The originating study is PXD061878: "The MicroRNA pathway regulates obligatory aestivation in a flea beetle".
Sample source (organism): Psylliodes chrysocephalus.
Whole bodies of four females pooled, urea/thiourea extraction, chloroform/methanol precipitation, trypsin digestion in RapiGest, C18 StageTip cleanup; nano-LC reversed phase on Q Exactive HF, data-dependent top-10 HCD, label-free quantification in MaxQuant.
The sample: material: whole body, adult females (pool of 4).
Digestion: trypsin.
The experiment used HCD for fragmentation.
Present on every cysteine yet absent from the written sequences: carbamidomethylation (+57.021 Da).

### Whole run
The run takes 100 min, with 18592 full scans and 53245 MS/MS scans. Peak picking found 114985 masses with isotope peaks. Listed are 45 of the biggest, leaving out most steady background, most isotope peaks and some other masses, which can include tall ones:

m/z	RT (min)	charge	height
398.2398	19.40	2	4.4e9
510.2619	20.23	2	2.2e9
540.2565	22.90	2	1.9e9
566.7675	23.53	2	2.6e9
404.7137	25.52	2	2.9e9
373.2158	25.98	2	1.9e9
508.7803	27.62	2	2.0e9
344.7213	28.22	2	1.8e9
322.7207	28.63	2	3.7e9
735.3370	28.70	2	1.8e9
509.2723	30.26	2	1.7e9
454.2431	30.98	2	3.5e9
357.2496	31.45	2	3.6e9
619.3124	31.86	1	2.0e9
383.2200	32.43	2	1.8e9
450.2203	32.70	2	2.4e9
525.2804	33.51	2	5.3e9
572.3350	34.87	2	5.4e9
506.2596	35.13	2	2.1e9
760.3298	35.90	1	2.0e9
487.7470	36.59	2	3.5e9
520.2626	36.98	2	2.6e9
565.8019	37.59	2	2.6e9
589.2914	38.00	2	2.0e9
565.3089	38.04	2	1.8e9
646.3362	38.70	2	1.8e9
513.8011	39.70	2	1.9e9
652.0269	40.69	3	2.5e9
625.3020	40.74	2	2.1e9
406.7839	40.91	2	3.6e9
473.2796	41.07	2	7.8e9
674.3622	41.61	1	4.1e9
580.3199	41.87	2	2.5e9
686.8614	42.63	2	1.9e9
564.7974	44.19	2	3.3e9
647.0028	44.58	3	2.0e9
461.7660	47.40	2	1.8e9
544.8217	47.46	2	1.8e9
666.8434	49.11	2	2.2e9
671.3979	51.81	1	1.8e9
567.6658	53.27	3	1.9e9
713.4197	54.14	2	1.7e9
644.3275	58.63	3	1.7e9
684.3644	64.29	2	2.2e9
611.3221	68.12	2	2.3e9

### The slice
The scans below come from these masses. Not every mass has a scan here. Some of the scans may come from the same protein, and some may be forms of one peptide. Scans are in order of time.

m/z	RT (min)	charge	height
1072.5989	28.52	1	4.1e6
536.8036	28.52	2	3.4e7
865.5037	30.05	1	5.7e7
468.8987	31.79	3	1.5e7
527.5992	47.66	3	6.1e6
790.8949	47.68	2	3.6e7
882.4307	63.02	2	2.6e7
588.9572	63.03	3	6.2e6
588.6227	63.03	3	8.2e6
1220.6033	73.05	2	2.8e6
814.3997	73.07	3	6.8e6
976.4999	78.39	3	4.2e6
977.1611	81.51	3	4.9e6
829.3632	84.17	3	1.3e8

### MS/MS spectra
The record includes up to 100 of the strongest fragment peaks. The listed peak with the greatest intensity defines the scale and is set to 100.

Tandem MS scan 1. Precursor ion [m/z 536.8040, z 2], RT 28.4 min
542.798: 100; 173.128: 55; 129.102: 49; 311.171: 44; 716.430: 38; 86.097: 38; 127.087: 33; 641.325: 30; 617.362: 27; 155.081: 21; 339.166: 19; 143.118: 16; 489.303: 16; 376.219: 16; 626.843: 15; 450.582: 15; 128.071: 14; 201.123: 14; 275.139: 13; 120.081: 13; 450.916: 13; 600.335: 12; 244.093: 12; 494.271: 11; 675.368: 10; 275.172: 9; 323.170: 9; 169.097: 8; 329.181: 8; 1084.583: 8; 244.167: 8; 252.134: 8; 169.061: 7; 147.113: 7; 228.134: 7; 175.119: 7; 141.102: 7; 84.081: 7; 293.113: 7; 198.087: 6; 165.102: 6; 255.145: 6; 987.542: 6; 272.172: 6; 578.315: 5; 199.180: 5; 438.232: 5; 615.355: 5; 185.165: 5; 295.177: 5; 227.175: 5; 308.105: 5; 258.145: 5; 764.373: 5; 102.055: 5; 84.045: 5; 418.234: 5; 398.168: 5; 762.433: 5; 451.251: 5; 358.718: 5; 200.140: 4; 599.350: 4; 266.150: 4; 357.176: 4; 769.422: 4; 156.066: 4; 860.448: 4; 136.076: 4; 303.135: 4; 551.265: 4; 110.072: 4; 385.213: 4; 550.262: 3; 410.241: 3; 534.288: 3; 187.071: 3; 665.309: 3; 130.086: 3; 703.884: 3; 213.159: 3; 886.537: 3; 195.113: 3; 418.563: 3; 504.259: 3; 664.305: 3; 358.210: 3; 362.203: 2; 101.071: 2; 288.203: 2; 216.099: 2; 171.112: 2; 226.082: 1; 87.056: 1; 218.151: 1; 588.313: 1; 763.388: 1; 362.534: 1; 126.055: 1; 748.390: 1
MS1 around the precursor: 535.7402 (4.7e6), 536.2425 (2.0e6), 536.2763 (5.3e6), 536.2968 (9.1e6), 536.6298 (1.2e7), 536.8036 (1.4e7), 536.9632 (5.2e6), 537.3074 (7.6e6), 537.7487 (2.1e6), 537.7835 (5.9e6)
Candidate: EGGIVQLTGAK
ID confidence: 0.99
Peak assignments: 129.102 [y1-H2O], 716.430 [y7], 86.097 [Imm-L/I], 617.362 [y6], 339.166 [b4-H2O], 489.303 [y5], 376.219 [y4], 201.123 [y2-NH3], 600.335 [y6-NH3], 244.093 [b3], 275.172 [y3], 329.181 [a4], 169.061 [b2-H2O], 147.113 [y1], 228.134 [int. GGI], 84.081 [Imm-K-NH3], 438.232 [b5-H2O], 258.145 [y3-NH3], 102.055 [a1], 84.045 [Imm-E-H2O], 358.718 [y7++], 200.140 [y2-H2O], 599.350 [y6-H2O], 357.176 [b4], 187.071 [b2], 130.086 [y1-NH3], 886.537 [y9], 358.210 [y4-H2O], 101.071 [Imm-Q], 216.099 [a3], 226.082 [b3-H2O], 218.151 [y2]

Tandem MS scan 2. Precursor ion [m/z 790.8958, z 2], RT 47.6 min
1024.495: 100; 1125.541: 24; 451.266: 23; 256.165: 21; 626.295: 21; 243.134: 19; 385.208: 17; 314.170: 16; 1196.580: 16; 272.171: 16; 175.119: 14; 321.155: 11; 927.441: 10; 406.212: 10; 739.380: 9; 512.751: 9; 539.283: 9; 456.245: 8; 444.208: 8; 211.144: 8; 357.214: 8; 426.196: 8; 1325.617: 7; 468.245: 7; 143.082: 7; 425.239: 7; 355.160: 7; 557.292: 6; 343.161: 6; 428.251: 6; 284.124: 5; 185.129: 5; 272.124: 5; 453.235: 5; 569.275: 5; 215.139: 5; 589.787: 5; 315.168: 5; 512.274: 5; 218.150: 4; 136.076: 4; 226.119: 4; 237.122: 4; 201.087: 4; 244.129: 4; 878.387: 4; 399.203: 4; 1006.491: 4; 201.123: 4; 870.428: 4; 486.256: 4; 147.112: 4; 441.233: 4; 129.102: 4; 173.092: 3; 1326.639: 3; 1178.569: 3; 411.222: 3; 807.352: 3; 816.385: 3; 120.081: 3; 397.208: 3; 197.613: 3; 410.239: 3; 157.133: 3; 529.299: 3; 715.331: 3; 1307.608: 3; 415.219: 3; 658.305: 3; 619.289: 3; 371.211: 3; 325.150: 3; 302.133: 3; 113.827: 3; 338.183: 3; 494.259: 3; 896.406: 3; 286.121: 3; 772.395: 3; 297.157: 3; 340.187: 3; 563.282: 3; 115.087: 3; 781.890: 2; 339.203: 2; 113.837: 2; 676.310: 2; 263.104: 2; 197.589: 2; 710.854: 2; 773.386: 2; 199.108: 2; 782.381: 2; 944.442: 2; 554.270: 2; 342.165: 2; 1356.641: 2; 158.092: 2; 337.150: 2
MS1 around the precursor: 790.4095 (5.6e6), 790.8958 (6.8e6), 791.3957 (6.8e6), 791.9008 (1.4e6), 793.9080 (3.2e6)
Candidate: AALEATPGMIGYGMAK
ID confidence: 0.99
Peak assignments: 1024.495 [y10], 1125.541 [y11], 256.165 [b3], 626.295 [y6], 243.134 [int. LE], 385.208 [b4], 314.170 [int. ALE], 1196.580 [y12], 927.441 [y9], 406.212 [y4], 739.380 [y7], 512.751 [y10++], 539.283 [b6-H2O], 456.245 [b5], 357.214 [a4], 1325.617 [y13], 143.082 [b2], 557.292 [b6], 428.251 [a5], 284.124 [int. EAT-H2O], 185.129 [int. AL], 569.275 [y5], 215.139 [int. LE-CO], 589.787 [y12-H2O++], 218.150 [y2], 136.076 [Imm-Y], 201.087 [int. EA], 399.203 [int. PGMI], 201.123 [y2-NH3], 870.428 [y8], 147.112 [y1], 129.102 [y1-H2O], 173.092 [int. AT], 1178.569 [y12-H2O], 157.133 [int. AL-CO], 529.299 [a6], 1307.608 [y13-H2O], 415.219 [int. LEAT], 619.289 [int. PGMIGY], 302.133 [int. EAT], 286.121 [int. PGM], 115.087 [a2], 781.890 [parent-H2O++], 710.854 [y14-H2O++], 199.108 [int. TP], 782.381 [parent-NH3++], 554.270 [y11-H2O++]

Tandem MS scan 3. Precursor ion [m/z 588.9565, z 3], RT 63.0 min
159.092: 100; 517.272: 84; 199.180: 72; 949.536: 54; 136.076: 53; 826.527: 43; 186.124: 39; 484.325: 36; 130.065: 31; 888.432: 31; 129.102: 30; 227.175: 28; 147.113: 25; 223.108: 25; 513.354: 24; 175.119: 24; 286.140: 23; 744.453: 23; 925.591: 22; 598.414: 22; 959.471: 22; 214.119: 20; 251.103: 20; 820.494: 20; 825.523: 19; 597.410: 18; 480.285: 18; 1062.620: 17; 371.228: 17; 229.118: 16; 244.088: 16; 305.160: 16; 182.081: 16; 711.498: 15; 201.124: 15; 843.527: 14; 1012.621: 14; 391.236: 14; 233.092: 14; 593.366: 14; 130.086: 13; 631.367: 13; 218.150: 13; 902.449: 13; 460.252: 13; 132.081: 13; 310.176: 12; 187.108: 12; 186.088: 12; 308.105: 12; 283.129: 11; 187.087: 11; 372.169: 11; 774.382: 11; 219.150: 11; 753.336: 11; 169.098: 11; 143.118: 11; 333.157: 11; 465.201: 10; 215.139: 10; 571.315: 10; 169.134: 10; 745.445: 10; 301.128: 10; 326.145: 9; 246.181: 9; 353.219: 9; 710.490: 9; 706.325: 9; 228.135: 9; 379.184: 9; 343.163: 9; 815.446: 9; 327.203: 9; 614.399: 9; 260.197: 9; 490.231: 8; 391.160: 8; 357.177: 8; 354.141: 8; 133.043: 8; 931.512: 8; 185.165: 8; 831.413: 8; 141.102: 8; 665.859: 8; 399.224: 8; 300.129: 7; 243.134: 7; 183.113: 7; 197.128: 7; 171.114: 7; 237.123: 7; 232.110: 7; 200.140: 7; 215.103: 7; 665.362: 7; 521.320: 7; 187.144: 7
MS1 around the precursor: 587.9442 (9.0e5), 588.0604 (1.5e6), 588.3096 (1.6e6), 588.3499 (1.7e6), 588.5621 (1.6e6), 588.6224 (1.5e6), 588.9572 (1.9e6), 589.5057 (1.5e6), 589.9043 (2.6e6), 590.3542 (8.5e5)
Candidate: LDGIFCVAGGWAGGNAAK isolated at M+1
ID confidence: 0.99
Peak assignments: 159.092 [Imm-W], 517.272 [y6], 888.432 [y10], 129.102 [y1-H2O], 147.113 [y1], 286.140 [b3], 959.471 [y11], 371.228 [a4], 229.118 [b2], 201.124 [a2], 130.086 [y1-NH3], 218.150 [y2], 460.252 [y5], 186.088 [int. AGG], 372.169 [int. AGGW], 774.382 [y8], 301.128 [int. GGW], 706.325 [b6], 228.135 [int. VAG], 379.184 [y8-NH3++], 133.043 [Imm-C(cam)], 831.413 [y9], 399.224 [b4], 300.129 [int. AGGN], 200.140 [y2-H2O]

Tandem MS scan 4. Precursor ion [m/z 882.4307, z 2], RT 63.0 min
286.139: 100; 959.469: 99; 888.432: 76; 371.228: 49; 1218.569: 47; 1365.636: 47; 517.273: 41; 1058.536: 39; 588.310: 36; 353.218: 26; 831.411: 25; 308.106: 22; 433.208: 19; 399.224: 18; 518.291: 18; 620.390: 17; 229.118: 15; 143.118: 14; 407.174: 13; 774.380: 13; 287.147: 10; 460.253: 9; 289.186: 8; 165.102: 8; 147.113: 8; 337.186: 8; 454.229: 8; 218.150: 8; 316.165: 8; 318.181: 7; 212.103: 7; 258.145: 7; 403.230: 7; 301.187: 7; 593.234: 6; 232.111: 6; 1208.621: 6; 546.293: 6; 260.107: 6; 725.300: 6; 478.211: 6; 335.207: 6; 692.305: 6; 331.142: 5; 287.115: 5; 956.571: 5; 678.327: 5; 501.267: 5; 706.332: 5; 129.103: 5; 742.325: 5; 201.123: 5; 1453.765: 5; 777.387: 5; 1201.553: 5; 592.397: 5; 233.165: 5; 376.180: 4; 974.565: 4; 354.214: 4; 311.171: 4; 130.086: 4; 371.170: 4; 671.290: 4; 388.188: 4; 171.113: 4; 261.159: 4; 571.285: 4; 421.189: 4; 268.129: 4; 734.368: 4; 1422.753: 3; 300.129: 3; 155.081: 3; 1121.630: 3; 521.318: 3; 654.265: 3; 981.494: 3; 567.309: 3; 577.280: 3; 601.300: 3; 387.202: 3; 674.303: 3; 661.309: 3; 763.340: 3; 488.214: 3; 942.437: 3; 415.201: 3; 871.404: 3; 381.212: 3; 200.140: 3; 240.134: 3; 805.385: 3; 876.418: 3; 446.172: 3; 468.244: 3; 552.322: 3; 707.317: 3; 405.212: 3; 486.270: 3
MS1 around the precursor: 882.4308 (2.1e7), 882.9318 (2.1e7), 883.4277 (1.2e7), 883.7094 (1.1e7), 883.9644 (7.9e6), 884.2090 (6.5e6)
Candidate: LDGIFCVAGGWAGGNAAK
ID confidence: 0.99
Peak assignments: 286.139 [b3], 959.469 [y11], 888.432 [y10], 371.228 [a4], 1218.569 [y13], 1365.636 [y14], 517.273 [y6], 1058.536 [y12], 588.310 [y7], 831.411 [y9], 308.106 [int. FC], 433.208 [int. DGIF], 399.224 [b4], 229.118 [b2], 143.118 [int. GI-CO], 407.174 [int. FCV], 460.253 [y5], 289.186 [y3], 147.113 [y1], 218.150 [y2], 318.181 [int. GIF], 258.145 [a3], 403.230 [y4], 232.111 [int. CV-CO], 546.293 [b5], 260.107 [int. CV], 478.211 [int. GIFC], 331.142 [int. CVA], 129.103 [y1-H2O], 201.123 [a2], 233.165 [int. IF-CO], 130.086 [y1-NH3], 171.113 [int. GI], 261.159 [int. IF], 571.285 [y7-NH3], 421.189 [int. IFC], 268.129 [b3-H2O], 300.129 [int. AGGN], 942.437 [y11-NH3], 871.404 [y10-NH3], 381.212 [b4-H2O], 200.140 [y2-H2O], 805.385 [b7]

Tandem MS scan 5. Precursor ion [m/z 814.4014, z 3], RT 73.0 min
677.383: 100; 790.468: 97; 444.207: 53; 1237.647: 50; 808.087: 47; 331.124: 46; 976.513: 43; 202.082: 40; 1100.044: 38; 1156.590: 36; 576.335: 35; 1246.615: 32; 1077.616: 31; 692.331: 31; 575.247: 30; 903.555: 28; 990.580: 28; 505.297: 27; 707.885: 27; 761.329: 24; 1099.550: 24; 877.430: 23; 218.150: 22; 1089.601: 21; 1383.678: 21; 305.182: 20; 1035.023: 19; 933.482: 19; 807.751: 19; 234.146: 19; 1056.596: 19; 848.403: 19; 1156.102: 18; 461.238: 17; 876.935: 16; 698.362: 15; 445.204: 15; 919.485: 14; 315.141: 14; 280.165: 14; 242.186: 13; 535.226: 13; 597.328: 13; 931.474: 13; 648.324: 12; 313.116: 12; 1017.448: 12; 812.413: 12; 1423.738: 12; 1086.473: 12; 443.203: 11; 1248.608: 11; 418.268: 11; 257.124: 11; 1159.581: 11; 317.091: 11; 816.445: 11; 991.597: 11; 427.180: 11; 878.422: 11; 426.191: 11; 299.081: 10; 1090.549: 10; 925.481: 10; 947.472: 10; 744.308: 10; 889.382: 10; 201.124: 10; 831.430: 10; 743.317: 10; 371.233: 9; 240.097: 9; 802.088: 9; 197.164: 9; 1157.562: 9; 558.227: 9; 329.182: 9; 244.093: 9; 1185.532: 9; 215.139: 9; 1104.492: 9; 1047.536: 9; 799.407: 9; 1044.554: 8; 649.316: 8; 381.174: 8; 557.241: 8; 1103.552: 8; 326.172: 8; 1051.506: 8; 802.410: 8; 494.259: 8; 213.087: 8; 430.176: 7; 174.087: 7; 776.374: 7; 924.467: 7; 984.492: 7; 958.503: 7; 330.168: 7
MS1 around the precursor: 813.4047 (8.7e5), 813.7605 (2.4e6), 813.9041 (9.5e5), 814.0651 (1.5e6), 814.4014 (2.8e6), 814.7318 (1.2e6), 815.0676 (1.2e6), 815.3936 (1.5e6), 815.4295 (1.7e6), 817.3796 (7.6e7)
Candidate: NSELMWQQSVCSSLITASLASK isolated at M+1
ID confidence: 0.99
Peak assignments: 677.383 [y7], 790.468 [y8], 444.207 [b4], 1237.647 [y12], 331.124 [b3], 202.082 [b2], 576.335 [y6], 1077.616 [y11], 575.247 [b5], 903.555 [y9], 990.580 [y10], 505.297 [y5], 761.329 [b6], 305.182 [y3], 933.482 [y17++], 234.146 [y2], 313.116 [b3-H2O], 1017.448 [b8], 1423.738 [y14], 1086.473 [b9-H2O], 443.203 [int. WQQ], 418.268 [y4], 257.124 [int. QQ], 427.180 [b4-NH3], 744.308 [b6-NH3], 889.382 [b7], 201.124 [y4-NH3++], 831.430 [y16-H2O++], 743.317 [b6-H2O], 558.227 [b5-NH3], 1185.532 [b10-H2O], 215.139 [int. IT], 1104.492 [b9], 557.241 [b5-H2O], 174.087 [a2], 924.467 [y17-H2O++], 330.168 [int. SEL]

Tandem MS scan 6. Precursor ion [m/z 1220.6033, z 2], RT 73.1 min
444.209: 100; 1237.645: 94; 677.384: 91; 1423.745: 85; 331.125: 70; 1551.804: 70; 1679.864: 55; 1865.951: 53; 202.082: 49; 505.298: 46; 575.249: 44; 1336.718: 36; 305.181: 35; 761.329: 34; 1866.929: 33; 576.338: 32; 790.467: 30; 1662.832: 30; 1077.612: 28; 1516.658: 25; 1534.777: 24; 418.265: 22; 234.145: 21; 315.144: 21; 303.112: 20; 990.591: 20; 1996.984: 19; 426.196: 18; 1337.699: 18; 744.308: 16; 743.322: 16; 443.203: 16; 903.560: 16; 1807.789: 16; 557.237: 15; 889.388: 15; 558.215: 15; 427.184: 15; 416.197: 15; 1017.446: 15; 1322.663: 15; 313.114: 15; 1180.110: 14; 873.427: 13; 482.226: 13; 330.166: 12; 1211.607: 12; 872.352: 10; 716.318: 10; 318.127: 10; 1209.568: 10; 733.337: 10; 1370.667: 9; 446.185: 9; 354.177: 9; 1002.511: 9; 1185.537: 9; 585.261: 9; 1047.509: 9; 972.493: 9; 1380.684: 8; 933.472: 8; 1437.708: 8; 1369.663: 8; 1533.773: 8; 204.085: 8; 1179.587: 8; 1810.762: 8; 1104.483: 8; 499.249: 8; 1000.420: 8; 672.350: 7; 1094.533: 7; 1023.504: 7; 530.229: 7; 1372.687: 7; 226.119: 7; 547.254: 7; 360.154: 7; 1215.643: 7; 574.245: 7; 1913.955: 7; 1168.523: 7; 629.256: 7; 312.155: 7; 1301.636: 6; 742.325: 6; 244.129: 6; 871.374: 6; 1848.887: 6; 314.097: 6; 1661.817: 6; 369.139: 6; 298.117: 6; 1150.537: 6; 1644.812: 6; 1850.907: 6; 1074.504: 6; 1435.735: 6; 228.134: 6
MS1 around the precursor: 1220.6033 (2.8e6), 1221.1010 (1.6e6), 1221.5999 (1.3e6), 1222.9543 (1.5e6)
Candidate: NSELMWQQSVCSSLITASLASK
ID confidence: 0.90
Peak assignments: 444.209 [b4], 1237.645 [y12], 677.384 [y7], 1423.745 [y14], 331.125 [b3], 1551.804 [y15], 1679.864 [y16], 1865.951 [y17], 202.082 [b2], 505.298 [y5], 575.249 [b5], 1336.718 [y13], 305.181 [y3], 761.329 [b6], 576.338 [y6], 790.467 [y8], 1662.832 [y16-NH3], 1077.612 [y11], 1534.777 [y15-NH3], 418.265 [y4], 234.145 [y2], 315.144 [int. WQ], 990.591 [y10], 1996.984 [y18], 426.196 [b4-H2O], 744.308 [b6-NH3], 743.322 [b6-H2O], 443.203 [int. WQQ], 557.237 [b5-H2O], 889.388 [b7], 427.184 [b4-NH3], 1017.446 [b8], 313.114 [b3-H2O], 330.166 [int. SEL], 318.127 [int. MW], 733.337 [a6], 446.185 [int. MWQ], 1185.537 [b10-H2O], 933.472 [y17++], 1104.483 [b9], 1000.420 [b8-NH3], 547.254 [a5], 574.245 [int. MWQQ], 312.155 [int. SEL-H2O], 871.374 [b7-H2O], 314.097 [b3-NH3]

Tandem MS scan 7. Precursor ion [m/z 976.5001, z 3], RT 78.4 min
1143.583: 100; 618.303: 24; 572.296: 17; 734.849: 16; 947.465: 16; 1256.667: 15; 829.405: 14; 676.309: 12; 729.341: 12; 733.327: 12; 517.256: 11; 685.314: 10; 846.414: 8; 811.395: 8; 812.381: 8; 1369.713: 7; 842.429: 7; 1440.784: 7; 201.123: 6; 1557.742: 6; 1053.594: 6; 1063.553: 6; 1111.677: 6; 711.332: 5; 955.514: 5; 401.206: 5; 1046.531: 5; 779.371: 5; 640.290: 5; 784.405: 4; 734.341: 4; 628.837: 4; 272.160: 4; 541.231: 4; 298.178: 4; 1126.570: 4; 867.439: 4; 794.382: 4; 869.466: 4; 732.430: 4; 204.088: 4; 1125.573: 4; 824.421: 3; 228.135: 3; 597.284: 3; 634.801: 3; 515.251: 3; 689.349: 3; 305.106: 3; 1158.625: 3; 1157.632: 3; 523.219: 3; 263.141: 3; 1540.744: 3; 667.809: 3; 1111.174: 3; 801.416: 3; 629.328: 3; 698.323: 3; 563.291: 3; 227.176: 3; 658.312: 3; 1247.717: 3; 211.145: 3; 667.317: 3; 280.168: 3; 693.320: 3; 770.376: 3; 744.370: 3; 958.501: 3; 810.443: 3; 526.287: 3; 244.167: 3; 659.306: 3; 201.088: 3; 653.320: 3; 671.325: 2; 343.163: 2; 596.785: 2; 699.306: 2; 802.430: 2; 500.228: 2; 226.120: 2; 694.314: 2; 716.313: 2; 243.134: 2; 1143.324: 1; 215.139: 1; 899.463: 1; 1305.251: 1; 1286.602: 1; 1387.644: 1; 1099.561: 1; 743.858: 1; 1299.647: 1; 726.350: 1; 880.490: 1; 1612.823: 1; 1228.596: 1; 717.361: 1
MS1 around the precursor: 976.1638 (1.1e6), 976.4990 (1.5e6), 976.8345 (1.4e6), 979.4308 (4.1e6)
Candidate: SLAENGSGLPDGSTTVAILPVTLDTPMNR isolated at M+1
ID confidence: 0.99
Peak assignments: 1143.583 [y10], 618.303 [y5], 572.296 [y10++], 947.465 [y8], 1256.667 [y11], 829.405 [b9], 733.327 [y6], 517.256 [y4], 846.414 [y7], 811.395 [b9-H2O], 812.381 [b9-NH3], 1440.784 [y13], 201.123 [b2], 1557.742 [b17], 401.206 [b4], 1046.531 [y9], 628.837 [y11++], 272.160 [b3], 298.178 [int. PVT], 1126.570 [y10-H2O isotope], 1125.573 [y10-H2O], 515.251 [b5], 801.416 [a9], 563.291 [y10-H2O++], 227.176 [int. IL], 211.145 [int. LP], 280.168 [int. PVT-H2O], 526.287 [int. PVTLD], 244.167 [a3], 659.306 [b7], 201.088 [int. AE], 500.228 [y4-NH3], 215.139 [int. TL], 1387.644 [b15]

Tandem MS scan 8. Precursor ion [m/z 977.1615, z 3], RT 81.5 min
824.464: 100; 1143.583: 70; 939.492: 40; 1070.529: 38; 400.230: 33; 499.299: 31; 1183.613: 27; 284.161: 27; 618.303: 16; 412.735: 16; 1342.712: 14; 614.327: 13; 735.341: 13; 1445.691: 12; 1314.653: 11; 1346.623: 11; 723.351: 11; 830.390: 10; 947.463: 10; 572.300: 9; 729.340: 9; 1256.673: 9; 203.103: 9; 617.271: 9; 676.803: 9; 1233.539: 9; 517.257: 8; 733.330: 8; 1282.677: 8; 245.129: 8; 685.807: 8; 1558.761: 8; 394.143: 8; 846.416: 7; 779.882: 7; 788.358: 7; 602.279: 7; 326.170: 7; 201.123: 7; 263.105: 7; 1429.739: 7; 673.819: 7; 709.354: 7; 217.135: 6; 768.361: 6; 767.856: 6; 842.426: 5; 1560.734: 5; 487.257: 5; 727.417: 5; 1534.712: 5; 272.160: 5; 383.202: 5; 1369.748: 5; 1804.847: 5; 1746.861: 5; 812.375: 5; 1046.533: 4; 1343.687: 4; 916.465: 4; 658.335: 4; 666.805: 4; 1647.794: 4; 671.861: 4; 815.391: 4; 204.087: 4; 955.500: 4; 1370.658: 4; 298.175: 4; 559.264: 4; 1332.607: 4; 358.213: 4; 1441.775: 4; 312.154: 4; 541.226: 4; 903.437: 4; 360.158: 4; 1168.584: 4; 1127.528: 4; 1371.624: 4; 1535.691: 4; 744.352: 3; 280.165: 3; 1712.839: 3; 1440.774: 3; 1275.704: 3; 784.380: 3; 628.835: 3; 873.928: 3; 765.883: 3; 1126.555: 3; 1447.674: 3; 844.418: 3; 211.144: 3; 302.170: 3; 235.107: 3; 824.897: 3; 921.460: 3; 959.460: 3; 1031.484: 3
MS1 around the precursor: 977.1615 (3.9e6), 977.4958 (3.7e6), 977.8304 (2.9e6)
Candidate: SLAEN[Deamidated]GSGLPDGSTTVAILPVTLDTPMNR isolated at M+2
ID confidence: 0.90
Peak assignments: 1143.583 [y10], 284.161 [int. TTV-H2O], 618.303 [y5], 830.390 [b9], 947.463 [y8], 572.300 [y10++], 1256.673 [y11], 517.257 [y4], 733.330 [y6], 846.416 [y7], 326.170 [int. LPD], 201.123 [b2], 272.160 [b3], 1369.748 [y12], 812.375 [b9-H2O], 1046.533 [y9], 298.175 [int. PVT], 1441.775 [y13 isotope], 280.165 [int. PVT-H2O], 1440.774 [y13], 628.835 [y11++], 1126.555 [y10-NH3], 302.170 [int. TTV]

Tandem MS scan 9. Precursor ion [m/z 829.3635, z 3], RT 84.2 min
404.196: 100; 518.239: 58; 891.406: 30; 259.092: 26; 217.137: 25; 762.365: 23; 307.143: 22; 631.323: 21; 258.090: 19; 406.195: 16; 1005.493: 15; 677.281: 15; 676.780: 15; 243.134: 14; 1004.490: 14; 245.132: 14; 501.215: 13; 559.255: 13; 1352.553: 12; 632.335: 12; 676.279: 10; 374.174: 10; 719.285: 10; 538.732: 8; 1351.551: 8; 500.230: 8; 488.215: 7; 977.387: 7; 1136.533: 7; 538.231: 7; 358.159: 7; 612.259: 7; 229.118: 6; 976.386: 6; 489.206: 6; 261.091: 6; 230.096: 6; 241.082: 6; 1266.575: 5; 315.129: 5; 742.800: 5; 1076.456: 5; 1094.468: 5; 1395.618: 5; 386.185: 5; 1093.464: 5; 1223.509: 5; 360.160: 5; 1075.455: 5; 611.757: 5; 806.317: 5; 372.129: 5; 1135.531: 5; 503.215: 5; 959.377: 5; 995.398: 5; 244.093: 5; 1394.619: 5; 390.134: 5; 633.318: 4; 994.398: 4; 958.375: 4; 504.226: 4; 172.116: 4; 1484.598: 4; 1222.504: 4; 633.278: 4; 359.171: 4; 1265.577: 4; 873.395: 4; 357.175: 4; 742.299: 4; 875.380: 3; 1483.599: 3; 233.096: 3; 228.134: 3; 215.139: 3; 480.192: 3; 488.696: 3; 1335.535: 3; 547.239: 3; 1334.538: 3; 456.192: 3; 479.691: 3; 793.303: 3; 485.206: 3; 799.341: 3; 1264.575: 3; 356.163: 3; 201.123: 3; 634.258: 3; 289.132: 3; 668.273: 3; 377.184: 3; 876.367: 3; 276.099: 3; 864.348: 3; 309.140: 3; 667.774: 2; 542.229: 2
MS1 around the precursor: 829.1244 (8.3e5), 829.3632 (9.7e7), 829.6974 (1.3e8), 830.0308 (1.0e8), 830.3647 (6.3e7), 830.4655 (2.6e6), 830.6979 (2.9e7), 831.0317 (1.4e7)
Candidate: no peptide assigned

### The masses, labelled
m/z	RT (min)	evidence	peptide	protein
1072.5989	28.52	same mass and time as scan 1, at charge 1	EGGIVQLTGAK	Dihydropteridine reductase (A0A9P0GNQ8)
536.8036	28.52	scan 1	EGGIVQLTGAK	Dihydropteridine reductase (A0A9P0GNQ8)
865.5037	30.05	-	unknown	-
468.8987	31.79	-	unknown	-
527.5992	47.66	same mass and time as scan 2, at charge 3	AALEATPGMIGYGMAK	Dihydropteridine reductase (A0A9P0GNQ8)
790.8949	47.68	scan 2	AALEATPGMIGYGMAK	Dihydropteridine reductase (A0A9P0GNQ8)
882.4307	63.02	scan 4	LDGIFCVAGGWAGGNAAK	Dihydropteridine reductase (A0A9P0GNQ8)
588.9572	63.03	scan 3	LDGIFCVAGGWAGGNAAK isolated at M+1	Dihydropteridine reductase (A0A9P0GNQ8)
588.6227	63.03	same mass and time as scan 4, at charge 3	LDGIFCVAGGWAGGNAAK	Dihydropteridine reductase (A0A9P0GNQ8)
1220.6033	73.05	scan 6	NSELMWQQSVCSSLITASLASK	Dihydropteridine reductase (A0A9P0GNQ8)
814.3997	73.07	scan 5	NSELMWQQSVCSSLITASLASK isolated at M+1	Dihydropteridine reductase (A0A9P0GNQ8)
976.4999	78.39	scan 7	SLAENGSGLPDGSTTVAILPVTLDTPMNR isolated at M+1	Dihydropteridine reductase (A0A9P0GNQ8)
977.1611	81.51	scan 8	SLAEN[Deamidated]GSGLPDGSTTVAILPVTLDTPMNR isolated at M+2	Dihydropteridine reductase (A0A9P0GNQ8)
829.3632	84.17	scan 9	unknown	-

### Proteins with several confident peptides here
- Scans 1, 2, 3, 4, 5, 6, 7 and 8: 5 peptides of Dihydropteridine reductase (PSYICH_LOCUS15407, A0A9P0GNQ8). These scans cover residues 74-91, 96-117, 121-147 and 156-184 of its 2079 residues.